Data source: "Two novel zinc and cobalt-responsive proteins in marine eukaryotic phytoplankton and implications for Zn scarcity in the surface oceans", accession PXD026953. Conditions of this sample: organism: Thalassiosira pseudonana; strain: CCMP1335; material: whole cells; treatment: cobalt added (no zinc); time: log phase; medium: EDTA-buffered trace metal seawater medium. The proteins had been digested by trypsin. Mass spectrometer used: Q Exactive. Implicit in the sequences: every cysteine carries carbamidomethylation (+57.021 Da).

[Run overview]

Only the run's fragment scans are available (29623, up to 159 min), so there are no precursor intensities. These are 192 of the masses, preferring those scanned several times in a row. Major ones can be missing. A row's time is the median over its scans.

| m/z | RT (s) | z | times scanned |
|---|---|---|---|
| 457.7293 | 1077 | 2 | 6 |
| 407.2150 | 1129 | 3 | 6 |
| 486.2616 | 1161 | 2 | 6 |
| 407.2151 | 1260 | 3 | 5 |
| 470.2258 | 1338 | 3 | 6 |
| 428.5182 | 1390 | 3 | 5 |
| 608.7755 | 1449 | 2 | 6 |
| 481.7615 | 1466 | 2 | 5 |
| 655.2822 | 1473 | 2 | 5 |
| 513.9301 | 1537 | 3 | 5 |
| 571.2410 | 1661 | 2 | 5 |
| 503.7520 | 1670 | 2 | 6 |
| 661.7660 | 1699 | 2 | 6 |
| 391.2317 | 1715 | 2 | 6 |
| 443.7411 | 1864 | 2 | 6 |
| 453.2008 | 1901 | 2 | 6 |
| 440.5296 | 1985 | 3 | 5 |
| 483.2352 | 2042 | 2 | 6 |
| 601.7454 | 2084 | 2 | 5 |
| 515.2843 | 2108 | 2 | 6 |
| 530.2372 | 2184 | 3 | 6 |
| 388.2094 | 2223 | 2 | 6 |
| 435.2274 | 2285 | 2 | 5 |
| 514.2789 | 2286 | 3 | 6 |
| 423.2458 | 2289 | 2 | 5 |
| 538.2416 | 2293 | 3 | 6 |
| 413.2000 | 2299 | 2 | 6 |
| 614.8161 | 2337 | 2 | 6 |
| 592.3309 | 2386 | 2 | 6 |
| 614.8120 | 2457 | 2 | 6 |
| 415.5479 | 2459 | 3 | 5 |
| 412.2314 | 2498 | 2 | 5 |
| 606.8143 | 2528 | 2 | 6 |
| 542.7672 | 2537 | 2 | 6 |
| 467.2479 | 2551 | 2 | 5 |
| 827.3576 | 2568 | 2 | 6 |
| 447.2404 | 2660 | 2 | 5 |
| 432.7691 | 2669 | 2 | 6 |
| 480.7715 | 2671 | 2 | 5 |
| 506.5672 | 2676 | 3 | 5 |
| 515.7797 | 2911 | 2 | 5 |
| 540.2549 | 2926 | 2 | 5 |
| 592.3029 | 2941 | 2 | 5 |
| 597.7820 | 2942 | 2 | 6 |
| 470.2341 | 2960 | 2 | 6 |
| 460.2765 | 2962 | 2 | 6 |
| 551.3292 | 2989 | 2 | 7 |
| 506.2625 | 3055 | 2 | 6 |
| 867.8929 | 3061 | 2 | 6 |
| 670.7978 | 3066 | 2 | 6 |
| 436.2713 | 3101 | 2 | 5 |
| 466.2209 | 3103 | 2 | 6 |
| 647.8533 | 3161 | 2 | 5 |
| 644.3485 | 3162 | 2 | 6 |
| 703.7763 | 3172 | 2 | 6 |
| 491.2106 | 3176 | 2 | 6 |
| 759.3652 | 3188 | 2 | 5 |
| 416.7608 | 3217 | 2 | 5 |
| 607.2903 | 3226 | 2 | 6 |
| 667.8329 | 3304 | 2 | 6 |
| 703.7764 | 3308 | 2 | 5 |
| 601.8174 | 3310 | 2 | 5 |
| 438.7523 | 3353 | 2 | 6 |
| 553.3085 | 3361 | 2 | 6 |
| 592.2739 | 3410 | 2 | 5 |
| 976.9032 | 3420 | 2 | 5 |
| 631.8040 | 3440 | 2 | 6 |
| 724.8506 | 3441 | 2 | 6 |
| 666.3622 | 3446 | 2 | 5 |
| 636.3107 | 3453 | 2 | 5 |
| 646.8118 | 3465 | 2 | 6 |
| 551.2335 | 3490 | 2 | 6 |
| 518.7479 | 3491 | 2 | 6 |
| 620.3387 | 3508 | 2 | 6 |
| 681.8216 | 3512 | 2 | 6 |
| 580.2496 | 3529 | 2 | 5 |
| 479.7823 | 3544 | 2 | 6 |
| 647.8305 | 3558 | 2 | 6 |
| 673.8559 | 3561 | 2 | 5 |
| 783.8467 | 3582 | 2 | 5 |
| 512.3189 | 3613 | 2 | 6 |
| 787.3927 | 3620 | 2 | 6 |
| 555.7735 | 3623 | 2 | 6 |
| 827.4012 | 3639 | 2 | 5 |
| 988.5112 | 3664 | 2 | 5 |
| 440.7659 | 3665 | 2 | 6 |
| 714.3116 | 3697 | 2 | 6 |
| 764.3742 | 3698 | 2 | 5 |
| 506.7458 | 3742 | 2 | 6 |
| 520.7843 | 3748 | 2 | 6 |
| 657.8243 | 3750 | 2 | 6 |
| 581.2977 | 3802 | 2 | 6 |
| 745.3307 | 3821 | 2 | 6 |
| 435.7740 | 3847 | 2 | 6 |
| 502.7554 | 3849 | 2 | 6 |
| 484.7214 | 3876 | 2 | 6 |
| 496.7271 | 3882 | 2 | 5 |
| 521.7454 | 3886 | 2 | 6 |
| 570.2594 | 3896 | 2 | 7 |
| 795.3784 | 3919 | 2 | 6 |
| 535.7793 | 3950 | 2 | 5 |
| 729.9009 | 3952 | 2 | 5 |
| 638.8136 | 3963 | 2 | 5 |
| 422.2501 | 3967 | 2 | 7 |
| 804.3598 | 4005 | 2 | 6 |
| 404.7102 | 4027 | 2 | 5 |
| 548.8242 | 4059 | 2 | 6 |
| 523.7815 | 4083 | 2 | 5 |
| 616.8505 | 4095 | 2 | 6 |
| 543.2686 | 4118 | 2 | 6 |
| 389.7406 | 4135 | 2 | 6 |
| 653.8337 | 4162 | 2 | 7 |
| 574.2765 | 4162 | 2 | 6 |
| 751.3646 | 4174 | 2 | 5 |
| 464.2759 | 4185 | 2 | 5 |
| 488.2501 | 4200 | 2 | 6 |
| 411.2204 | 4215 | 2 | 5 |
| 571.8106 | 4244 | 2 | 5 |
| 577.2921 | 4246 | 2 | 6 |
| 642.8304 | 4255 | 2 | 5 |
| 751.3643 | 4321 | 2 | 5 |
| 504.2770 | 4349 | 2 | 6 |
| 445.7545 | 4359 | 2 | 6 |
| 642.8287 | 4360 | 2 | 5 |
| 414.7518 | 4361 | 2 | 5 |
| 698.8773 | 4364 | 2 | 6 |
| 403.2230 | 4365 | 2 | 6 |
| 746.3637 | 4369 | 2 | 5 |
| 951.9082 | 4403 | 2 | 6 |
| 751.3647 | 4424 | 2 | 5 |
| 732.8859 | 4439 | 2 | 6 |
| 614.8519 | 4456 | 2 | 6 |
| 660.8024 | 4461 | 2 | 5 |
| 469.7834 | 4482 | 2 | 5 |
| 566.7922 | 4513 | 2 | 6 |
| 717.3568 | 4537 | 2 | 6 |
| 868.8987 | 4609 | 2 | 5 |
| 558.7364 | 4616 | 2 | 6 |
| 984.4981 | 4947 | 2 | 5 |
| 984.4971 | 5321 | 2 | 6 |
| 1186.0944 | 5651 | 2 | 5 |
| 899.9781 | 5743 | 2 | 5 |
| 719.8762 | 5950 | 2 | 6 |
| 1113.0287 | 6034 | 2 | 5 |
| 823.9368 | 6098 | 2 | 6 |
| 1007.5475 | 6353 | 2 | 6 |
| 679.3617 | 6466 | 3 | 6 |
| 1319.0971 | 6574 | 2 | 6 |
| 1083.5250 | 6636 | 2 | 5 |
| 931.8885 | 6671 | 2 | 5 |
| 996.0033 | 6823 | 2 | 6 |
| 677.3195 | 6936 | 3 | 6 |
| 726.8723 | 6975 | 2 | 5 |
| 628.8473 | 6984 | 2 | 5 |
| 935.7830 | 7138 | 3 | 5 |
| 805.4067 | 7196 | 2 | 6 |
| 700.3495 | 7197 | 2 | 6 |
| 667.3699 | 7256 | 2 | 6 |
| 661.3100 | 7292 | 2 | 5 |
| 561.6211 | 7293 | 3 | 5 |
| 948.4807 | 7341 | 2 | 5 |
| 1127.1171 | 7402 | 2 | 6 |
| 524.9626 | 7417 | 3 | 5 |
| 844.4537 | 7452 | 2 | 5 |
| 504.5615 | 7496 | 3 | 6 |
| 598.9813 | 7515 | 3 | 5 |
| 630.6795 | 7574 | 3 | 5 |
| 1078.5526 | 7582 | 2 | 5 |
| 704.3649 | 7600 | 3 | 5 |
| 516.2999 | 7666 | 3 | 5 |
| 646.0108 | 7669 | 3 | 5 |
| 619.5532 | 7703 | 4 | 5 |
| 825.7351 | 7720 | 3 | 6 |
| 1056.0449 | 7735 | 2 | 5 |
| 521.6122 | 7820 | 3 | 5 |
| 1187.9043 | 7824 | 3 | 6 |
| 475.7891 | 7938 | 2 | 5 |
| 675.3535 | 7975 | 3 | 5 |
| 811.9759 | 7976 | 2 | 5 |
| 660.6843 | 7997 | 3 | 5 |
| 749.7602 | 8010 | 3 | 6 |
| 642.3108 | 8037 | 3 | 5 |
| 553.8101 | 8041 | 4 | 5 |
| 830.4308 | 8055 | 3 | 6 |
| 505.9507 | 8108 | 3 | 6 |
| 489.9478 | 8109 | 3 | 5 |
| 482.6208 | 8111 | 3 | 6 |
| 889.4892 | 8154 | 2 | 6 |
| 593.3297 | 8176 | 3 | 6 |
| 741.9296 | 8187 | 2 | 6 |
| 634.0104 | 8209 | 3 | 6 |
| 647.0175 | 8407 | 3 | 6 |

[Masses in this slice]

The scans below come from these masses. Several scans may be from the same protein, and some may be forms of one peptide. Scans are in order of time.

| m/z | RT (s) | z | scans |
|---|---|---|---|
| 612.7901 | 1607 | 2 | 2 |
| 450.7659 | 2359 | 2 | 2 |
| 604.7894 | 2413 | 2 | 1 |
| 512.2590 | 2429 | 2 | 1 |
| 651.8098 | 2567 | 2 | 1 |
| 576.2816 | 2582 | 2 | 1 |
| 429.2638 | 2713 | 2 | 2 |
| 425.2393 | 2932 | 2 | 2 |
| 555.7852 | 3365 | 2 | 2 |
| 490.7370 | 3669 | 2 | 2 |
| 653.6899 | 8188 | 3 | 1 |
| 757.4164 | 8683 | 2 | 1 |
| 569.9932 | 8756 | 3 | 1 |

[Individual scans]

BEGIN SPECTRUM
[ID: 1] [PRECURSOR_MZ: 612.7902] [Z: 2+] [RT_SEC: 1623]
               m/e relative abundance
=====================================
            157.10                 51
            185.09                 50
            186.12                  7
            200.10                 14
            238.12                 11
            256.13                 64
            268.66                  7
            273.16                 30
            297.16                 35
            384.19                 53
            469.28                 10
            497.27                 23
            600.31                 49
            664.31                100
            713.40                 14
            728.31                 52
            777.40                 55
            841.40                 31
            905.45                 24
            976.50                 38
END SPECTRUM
Fragment ions: {"728.31": "y6", "841.40": "y7", "185.09": "b2", "256.13": "b3", "384.19": "b4", "497.27": "b5", "664.31": "y6-CH4SO", "777.40": "y7-CH4SO", "905.45": "y8-CH4SO", "238.12": "b3-H2O", "157.10": "a2", "469.28": "a5", "200.10": "internal AQ", "297.16": "internal PAQ"}
Peptide: SPAQLGTTM(ox)M(ox)R
Conf.: 90%

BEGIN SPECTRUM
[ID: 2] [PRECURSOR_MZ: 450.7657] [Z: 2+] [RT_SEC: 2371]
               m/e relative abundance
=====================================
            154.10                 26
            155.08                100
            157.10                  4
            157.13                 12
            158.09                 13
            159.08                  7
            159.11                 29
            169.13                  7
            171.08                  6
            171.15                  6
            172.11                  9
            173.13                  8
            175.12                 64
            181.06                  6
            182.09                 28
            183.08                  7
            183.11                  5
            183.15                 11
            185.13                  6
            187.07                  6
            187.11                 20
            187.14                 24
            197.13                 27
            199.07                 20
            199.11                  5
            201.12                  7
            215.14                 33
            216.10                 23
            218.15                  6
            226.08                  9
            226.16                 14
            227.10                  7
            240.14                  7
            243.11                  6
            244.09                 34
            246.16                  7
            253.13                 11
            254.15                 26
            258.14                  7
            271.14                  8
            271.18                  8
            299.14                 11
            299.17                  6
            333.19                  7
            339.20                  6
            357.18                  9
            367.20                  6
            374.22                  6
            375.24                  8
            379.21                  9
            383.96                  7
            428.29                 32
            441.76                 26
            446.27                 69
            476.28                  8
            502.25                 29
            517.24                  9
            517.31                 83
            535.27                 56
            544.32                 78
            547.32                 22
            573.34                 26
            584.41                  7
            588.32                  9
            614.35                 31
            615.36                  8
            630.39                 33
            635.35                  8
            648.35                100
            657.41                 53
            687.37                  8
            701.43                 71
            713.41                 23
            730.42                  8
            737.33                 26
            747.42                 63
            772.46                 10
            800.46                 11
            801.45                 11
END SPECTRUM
Fragment ions: {"175.12": "y1", "446.27": "y4", "517.31": "y5", "630.39": "y6", "701.43": "y7", "772.46": "y8", "271.14": "b3", "158.09": "y1-NH3", "271.18": "y2-NH3", "182.09": "b2-H2O", "183.08": "b2-NH3", "253.13": "b3-H2O", "367.20": "b4-NH3", "172.11": "a2", "441.76": "precursor-H2O²⁺"}
Peptide: QAALAGTIR
Conf.: 99%
Further peaks fit a co-eluting peptide: GPVICTVR (2+, m/z 451.25): b2 155.08, b3 254.15, y3 375.24, y4 535.27, y5 648.35, y6 747.42

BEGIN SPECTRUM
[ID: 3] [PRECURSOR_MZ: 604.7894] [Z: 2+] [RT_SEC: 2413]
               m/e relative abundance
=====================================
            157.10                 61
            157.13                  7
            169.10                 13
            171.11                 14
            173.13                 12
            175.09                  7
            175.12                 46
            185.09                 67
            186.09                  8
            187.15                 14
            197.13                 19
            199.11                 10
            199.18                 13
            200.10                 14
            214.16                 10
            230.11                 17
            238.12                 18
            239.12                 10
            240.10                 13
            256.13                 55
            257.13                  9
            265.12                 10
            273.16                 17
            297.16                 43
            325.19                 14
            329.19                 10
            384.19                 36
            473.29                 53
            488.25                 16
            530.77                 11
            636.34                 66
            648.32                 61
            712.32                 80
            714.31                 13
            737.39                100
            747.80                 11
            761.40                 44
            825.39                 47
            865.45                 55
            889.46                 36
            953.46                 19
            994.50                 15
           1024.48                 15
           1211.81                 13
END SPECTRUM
Compared with scan 1, the neutral mass is about 16.00 Da lighter. Recurring here: scan 1's b2, b3 and b4. Moved by the same mass: scan 1's y6 to 712.32, y7 to 825.39.
Fragment ions: {"175.12": "y1", "712.32": "y6", "825.39": "y7", "953.46": "y8", "1024.48": "y9", "185.09": "b2", "256.13": "b3", "384.19": "b4", "648.32": "y6-CH4SO", "761.40": "y7-CH4SO", "889.46": "y8-CH4SO", "238.12": "b3-H2O", "157.10": "a2", "297.16": "internal PAQ"}
Peptide: SPAQLGTTM(ox)MR
Conf.: 50%
Lower-ranked matches: SPAQLGTTMM(ox)R [45%]
Further peaks fit a co-eluting peptide: LTQQTYGQIR (2+, m/z 604.33): y4 473.29, y5 636.34, y6 737.39, y7 865.45

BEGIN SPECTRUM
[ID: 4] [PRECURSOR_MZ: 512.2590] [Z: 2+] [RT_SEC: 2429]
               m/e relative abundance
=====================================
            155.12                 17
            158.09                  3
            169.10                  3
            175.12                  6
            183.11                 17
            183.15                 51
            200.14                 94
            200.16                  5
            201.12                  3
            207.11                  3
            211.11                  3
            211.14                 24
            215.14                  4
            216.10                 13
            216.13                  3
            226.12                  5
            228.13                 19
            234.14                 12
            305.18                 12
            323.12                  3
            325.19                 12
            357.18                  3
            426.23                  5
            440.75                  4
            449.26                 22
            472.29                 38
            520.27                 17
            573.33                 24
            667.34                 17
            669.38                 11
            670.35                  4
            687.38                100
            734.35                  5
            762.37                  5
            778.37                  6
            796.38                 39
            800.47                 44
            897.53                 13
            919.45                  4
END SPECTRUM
Fragment ions: {"234.14": "y2", "305.18": "y3", "520.27": "y5", "667.34": "y6", "796.38": "y7", "228.13": "b2", "357.18": "b3", "216.13": "y2-H2O", "778.37": "y7-H2O", "211.11": "b2-NH3", "200.14": "a2"}
Peptide: NIEFSQASK
Conf.: 99%

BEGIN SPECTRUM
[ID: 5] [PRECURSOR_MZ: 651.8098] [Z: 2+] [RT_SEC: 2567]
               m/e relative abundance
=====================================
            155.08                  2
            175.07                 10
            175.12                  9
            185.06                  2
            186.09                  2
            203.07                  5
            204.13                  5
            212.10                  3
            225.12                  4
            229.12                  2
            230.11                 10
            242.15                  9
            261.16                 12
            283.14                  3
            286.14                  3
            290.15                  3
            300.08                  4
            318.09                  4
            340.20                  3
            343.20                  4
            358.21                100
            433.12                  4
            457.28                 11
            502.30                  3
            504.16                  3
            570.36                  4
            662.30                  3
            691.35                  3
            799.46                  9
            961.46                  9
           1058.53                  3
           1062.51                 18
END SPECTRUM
Fragment ions: {"204.13": "y2", "261.16": "y3", "358.21": "y4", "457.28": "y5", "570.36": "y6", "799.46": "y8", "203.07": "b2", "318.09": "b3", "433.12": "b4", "504.16": "b5", "340.20": "y4-H2O", "185.06": "b2-H2O", "300.08": "b3-H2O", "175.07": "a2", "155.08": "internal PG", "212.10": "internal PGG", "230.11": "internal TQ", "242.15": "internal QI", "343.20": "internal TQI"}
Peptide: DSDDATQIVPGGK
Conf.: 99%

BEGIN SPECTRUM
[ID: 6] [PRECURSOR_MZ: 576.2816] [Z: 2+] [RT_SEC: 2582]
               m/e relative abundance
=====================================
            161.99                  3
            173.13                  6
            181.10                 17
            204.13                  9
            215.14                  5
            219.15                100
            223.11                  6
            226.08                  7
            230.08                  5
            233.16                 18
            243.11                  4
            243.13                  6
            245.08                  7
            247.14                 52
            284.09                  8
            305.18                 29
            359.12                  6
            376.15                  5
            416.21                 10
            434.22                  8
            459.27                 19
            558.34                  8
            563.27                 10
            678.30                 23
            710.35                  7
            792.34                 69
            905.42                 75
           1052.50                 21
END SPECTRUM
Fragment ions: {"204.13": "y2", "305.18": "y3", "434.22": "y4", "563.27": "y5", "678.30": "y6", "792.34": "y7", "905.42": "y8", "1052.50": "y9", "247.14": "b2", "416.21": "y4-H2O", "219.15": "a2", "230.08": "internal ND", "245.08": "internal DE", "359.12": "internal NDE"}
Peptide: VFINDEETGK
Conf.: 99%

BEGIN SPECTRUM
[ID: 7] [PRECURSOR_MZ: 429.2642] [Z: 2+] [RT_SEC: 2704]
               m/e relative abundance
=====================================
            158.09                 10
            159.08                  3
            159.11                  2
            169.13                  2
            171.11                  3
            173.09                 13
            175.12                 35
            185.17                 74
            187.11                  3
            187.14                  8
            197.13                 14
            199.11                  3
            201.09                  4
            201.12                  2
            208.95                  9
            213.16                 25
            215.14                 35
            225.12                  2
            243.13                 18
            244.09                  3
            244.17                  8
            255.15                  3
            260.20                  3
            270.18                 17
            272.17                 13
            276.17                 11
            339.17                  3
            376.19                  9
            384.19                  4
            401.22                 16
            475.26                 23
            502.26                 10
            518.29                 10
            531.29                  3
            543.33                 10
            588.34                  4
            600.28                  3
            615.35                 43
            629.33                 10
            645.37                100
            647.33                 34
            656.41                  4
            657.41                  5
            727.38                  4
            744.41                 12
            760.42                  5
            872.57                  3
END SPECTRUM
Fragment ions: {"175.12": "y1", "376.19": "y3", "475.26": "y4", "588.34": "y5", "645.37": "y6", "213.16": "b2", "270.18": "b3", "158.09": "y1-NH3", "185.17": "a2", "159.11": "internal VS-CO", "171.11": "internal GI", "187.11": "internal VS"}
Peptide: LVGIVSNR
Conf.: 98%

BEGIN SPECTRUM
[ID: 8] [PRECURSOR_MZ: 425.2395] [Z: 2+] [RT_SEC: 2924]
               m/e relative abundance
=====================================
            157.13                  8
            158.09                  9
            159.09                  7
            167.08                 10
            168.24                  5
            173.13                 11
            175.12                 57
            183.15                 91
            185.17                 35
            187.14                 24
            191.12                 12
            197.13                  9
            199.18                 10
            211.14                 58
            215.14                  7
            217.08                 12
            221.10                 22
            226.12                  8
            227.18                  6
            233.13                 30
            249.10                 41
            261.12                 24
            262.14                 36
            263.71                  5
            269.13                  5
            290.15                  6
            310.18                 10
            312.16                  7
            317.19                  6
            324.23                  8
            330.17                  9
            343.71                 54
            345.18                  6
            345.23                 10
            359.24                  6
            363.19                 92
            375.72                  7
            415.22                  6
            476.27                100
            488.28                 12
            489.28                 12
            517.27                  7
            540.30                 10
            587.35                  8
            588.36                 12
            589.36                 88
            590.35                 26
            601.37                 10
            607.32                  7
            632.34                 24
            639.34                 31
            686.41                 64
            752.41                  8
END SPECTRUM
Fragment ions: {"262.14": "y2", "363.19": "y3", "476.27": "y4", "589.36": "y5", "686.41": "y6", "343.71": "y6²⁺", "261.12": "b2", "233.13": "a2", "183.15": "internal PI-CO", "187.14": "internal IT-CO", "197.13": "internal IT-H2O", "199.18": "internal II-CO", "211.14": "internal PI", "215.14": "internal IT", "217.08": "internal TD", "227.18": "internal II", "312.16": "internal ITD-H2O", "324.23": "internal PII", "330.17": "internal ITD"}
Peptide: YPIITDK
Conf.: 75%
Lower-ranked matches: YPIDTIK [5%]

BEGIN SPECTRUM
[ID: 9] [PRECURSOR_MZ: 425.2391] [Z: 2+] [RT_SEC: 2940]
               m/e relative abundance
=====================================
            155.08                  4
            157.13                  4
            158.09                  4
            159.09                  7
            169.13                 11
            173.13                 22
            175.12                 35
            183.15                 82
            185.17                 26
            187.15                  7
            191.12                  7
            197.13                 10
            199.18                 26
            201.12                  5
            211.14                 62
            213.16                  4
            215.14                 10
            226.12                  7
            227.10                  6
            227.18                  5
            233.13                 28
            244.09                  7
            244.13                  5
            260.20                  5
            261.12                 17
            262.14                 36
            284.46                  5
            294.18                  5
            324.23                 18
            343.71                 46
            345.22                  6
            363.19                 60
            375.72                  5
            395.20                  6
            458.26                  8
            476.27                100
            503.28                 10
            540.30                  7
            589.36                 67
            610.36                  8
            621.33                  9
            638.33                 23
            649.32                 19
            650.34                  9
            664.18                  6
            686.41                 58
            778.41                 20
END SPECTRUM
Fragment ions: {"262.14": "y2", "363.19": "y3", "476.27": "y4", "589.36": "y5", "686.41": "y6", "343.71": "y6²⁺", "261.12": "b2", "244.13": "y2-H2O", "458.26": "y4-H2O", "233.13": "a2", "183.15": "internal PI-CO", "187.15": "internal IT-CO", "197.13": "internal IT-H2O", "199.18": "internal II-CO", "211.14": "internal PI", "215.14": "internal IT", "227.18": "internal II", "324.23": "internal PII", "540.30": "internal PIITD"}
Peptide: YPIITDK
Conf.: 60%
Lower-ranked matches: YPIDTIK [25%]

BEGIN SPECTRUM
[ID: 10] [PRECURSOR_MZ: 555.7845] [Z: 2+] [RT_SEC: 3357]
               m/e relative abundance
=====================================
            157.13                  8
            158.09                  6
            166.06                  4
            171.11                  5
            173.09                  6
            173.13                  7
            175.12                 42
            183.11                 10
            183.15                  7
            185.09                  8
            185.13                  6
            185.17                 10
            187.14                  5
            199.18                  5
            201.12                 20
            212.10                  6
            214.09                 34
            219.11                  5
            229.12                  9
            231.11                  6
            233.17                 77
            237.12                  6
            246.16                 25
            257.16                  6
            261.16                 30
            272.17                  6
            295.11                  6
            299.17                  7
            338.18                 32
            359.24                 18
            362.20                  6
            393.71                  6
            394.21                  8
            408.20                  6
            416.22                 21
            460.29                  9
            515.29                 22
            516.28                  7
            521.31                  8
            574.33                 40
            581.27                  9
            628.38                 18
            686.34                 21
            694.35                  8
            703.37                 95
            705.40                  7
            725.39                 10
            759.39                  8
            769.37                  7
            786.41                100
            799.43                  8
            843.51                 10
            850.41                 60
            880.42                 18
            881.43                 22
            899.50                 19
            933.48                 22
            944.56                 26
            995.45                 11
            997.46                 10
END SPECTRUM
Fragment ions: {"175.12": "y1", "246.16": "y2", "359.24": "y3", "460.29": "y4", "574.33": "y5", "703.37": "y6", "850.41": "y7", "261.16": "b2", "408.20": "b3", "158.09": "y1-NH3", "686.34": "y6-NH3", "786.41": "y7-CH4SO", "933.48": "y8-CH4SO", "233.17": "a2", "157.13": "internal LA-CO", "185.13": "internal LA", "295.11": "internal FM(ox)"}
Peptide: LFM(ox)ENTLAR
Conf.: 99%

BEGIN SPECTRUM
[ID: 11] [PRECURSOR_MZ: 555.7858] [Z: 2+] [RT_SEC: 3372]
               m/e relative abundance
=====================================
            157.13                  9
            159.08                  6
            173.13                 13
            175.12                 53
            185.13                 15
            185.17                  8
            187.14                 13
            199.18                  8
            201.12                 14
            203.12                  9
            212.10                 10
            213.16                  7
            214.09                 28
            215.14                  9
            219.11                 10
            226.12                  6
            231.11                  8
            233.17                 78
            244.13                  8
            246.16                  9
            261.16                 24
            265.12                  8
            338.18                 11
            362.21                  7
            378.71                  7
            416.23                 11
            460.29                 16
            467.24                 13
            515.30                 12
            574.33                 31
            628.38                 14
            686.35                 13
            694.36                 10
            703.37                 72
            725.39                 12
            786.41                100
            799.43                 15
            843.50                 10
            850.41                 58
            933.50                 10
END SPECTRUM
Same precursor as scan 10 and at about the same time. The peaks in common include scan 10's b2, y1, y2, y4, y5, y6 and y7.
Fragment ions: {"175.12": "y1", "246.16": "y2", "460.29": "y4", "574.33": "y5", "703.37": "y6", "850.41": "y7", "261.16": "b2", "686.35": "y6-NH3", "786.41": "y7-CH4SO", "233.17": "a2", "157.13": "internal LA-CO", "185.13": "internal LA", "187.14": "internal TL-CO", "215.14": "internal TL"}
Peptide: LFM(ox)ENTLAR
Conf.: 99%

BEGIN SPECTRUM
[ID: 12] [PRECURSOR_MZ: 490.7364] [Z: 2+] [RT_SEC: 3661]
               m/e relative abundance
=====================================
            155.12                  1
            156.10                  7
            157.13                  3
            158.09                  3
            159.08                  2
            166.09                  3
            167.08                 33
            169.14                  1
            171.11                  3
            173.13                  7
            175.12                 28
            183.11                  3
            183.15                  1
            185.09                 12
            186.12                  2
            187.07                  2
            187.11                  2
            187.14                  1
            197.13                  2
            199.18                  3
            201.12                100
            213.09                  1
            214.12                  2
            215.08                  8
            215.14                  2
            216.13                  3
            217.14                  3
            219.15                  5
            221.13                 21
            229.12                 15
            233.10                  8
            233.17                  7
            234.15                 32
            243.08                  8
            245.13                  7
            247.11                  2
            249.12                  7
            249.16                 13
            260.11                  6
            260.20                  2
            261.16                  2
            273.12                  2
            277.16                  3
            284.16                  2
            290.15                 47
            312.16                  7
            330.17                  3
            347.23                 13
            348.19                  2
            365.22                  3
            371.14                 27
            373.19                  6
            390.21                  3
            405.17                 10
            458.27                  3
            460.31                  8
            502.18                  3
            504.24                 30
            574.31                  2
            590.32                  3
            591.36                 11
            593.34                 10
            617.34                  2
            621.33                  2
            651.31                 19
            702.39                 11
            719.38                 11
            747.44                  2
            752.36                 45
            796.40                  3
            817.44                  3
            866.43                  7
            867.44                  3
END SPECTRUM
Fragment ions: {"175.12": "y1", "290.15": "y2", "405.17": "y3", "504.24": "y4", "651.31": "y5", "752.36": "y6", "229.12": "b2", "330.17": "b3", "158.09": "y1-NH3", "273.12": "y2-NH3", "312.16": "b3-H2O", "201.12": "a2", "187.14": "internal IT-CO", "197.13": "internal IT-H2O", "215.14": "internal IT", "221.13": "internal TF-CO", "249.12": "internal TF", "348.19": "internal TFV"}
Peptide: DITFVDDR
Conf.: 99%

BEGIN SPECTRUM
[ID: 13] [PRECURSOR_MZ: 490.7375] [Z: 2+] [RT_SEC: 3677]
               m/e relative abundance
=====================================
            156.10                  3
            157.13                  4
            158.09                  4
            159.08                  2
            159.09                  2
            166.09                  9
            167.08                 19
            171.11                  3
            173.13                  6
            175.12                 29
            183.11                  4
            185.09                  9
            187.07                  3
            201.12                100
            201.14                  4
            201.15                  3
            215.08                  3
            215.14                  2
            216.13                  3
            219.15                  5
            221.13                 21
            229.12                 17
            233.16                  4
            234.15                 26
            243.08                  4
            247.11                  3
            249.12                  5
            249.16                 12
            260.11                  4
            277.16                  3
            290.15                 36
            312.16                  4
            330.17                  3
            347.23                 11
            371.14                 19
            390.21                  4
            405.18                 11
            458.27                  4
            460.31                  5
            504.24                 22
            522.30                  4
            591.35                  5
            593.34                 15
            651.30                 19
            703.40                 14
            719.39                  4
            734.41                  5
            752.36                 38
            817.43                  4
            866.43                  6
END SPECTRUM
Same precursor as scan 12 and at about the same time. Shared peaks include that scan's b2, b3, y1, y2, y3, y4, y5 and y6.
Fragment ions: {"175.12": "y1", "290.15": "y2", "405.18": "y3", "504.24": "y4", "651.30": "y5", "752.36": "y6", "229.12": "b2", "330.17": "b3", "158.09": "y1-NH3", "312.16": "b3-H2O", "201.12": "a2", "215.14": "internal IT", "221.13": "internal TF-CO", "249.12": "internal TF"}
Peptide: DITFVDDR
Conf.: 99%

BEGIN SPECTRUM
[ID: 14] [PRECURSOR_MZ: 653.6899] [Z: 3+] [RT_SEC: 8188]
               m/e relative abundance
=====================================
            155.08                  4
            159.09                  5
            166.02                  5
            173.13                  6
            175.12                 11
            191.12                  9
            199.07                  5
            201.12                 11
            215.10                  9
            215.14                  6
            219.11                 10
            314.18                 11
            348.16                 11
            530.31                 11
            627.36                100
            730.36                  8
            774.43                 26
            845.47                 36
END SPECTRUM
Fragment ions: {"175.12": "y1", "530.31": "y5", "627.36": "y6", "314.18": "y6²⁺", "774.43": "y7", "845.47": "y8", "215.10": "b2", "730.36": "b7", "155.08": "internal PG", "173.13": "internal IS-CO", "191.12": "internal AF-CO", "201.12": "internal IS", "215.14": "internal TI", "219.11": "internal AF"}
Peptide: VDISSLDLGTIAFPGANLR
Conf.: 90%

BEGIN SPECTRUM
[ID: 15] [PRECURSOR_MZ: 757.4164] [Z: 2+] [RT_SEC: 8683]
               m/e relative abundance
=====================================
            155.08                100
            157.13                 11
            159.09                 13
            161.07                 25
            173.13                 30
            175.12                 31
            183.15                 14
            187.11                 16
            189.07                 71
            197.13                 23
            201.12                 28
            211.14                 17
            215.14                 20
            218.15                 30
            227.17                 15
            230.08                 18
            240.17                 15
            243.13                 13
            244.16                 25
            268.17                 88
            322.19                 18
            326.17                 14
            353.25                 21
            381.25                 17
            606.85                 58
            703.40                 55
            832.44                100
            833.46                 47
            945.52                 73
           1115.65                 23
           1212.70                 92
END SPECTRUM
Fragment ions: {"218.15": "y2", "703.40": "y7", "832.44": "y8", "945.52": "y9", "1212.70": "y12", "606.85": "y12²⁺", "189.07": "b2", "201.12": "y2-NH3", "161.07": "a2", "155.08": "internal PG", "183.15": "internal LP-CO", "211.14": "internal LP", "215.14": "internal LE-CO", "227.17": "internal IL", "243.13": "internal LE", "268.17": "internal LPG", "381.25": "internal LPGI"}
Peptide: GMLPGILESLEGVAK
Conf.: 90%

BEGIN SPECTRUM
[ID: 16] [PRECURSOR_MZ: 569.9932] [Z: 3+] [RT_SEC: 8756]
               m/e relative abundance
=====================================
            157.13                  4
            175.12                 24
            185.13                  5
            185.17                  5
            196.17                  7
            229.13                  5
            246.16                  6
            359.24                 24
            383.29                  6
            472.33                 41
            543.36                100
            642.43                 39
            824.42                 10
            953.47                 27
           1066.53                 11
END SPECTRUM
Fragment ions: {"175.12": "y1", "246.16": "y2", "359.24": "y3", "472.33": "y4", "543.36": "y5", "642.43": "y6", "824.42": "b8", "953.47": "b9", "1066.53": "b10", "229.13": "y2-NH3", "157.13": "internal AL-CO", "185.13": "internal AL"}
Peptide: LPVVNDADELVALIAR
Conf.: 99%

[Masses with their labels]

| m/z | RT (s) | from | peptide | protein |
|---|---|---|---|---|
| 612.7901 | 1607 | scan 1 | SPAQLGTTM(ox)M(ox)R | SCS2 |
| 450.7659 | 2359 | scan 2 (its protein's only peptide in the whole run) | QAALAGTIR | Uncharacterized protein (B8CFH5) (rests on one peptide) |
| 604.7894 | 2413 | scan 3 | SPAQLGTTM(ox)MR (site uncertain) | SCS2 |
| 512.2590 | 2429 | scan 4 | NIEFSQASK | Inosine-5'-monophosphate dehydrogenase (B8BZC2) |
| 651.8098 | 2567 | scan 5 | DSDDATQIVPGGK | aspartyl aminopeptidase (B8C2U4) |
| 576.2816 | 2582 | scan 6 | VFINDEETGK | aspartyl aminopeptidase (B8C2U4) |
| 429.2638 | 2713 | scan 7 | LVGIVSNR | Inosine-5'-monophosphate dehydrogenase (B8BZC2) |
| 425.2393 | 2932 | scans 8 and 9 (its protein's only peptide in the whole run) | YPIITDK (uncertain) | rpl23, if the peptide is right (rests on one peptide) |
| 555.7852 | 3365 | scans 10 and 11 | LFM(ox)ENTLAR | ferredoxin--NADP(+) reductase (B8C4K5) |
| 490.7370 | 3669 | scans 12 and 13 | DITFVDDR | Inosine-5'-monophosphate dehydrogenase (B8BZC2) |
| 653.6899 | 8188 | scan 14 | VDISSLDLGTIAFPGANLR | Uncharacterized protein (B8C875) |
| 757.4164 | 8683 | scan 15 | GMLPGILESLEGVAK | ferredoxin--NADP(+) reductase (B8C4K5) |
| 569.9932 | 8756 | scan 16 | LPVVNDADELVALIAR | Inosine-5'-monophosphate dehydrogenase (B8BZC2) |

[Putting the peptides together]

- Scans 4, 7, 12, 13 and 16: 4 peptides of Inosine-5'-monophosphate dehydrogenase (THAPSDRAFT_268688, B8BZC2, Thalassiosira pseudonana). These scans cover residues 168-183, 221-236 and 242-250 of its 528 residues.
- Scans 5 and 6: 2 peptides of aspartyl aminopeptidase (THAPSDRAFT_34170, B8C2U4, Thalassiosira pseudonana). These scans cover residues 49-61 and 144-153 of its 489 residues.
- Scans 10, 11 and 15: 2 peptides of ferredoxin--NADP(+) reductase (THAPSDRAFT_34592, B8C4K5, Thalassiosira pseudonana). These scans cover residues 162-170 and 256-270 of its 294 residues.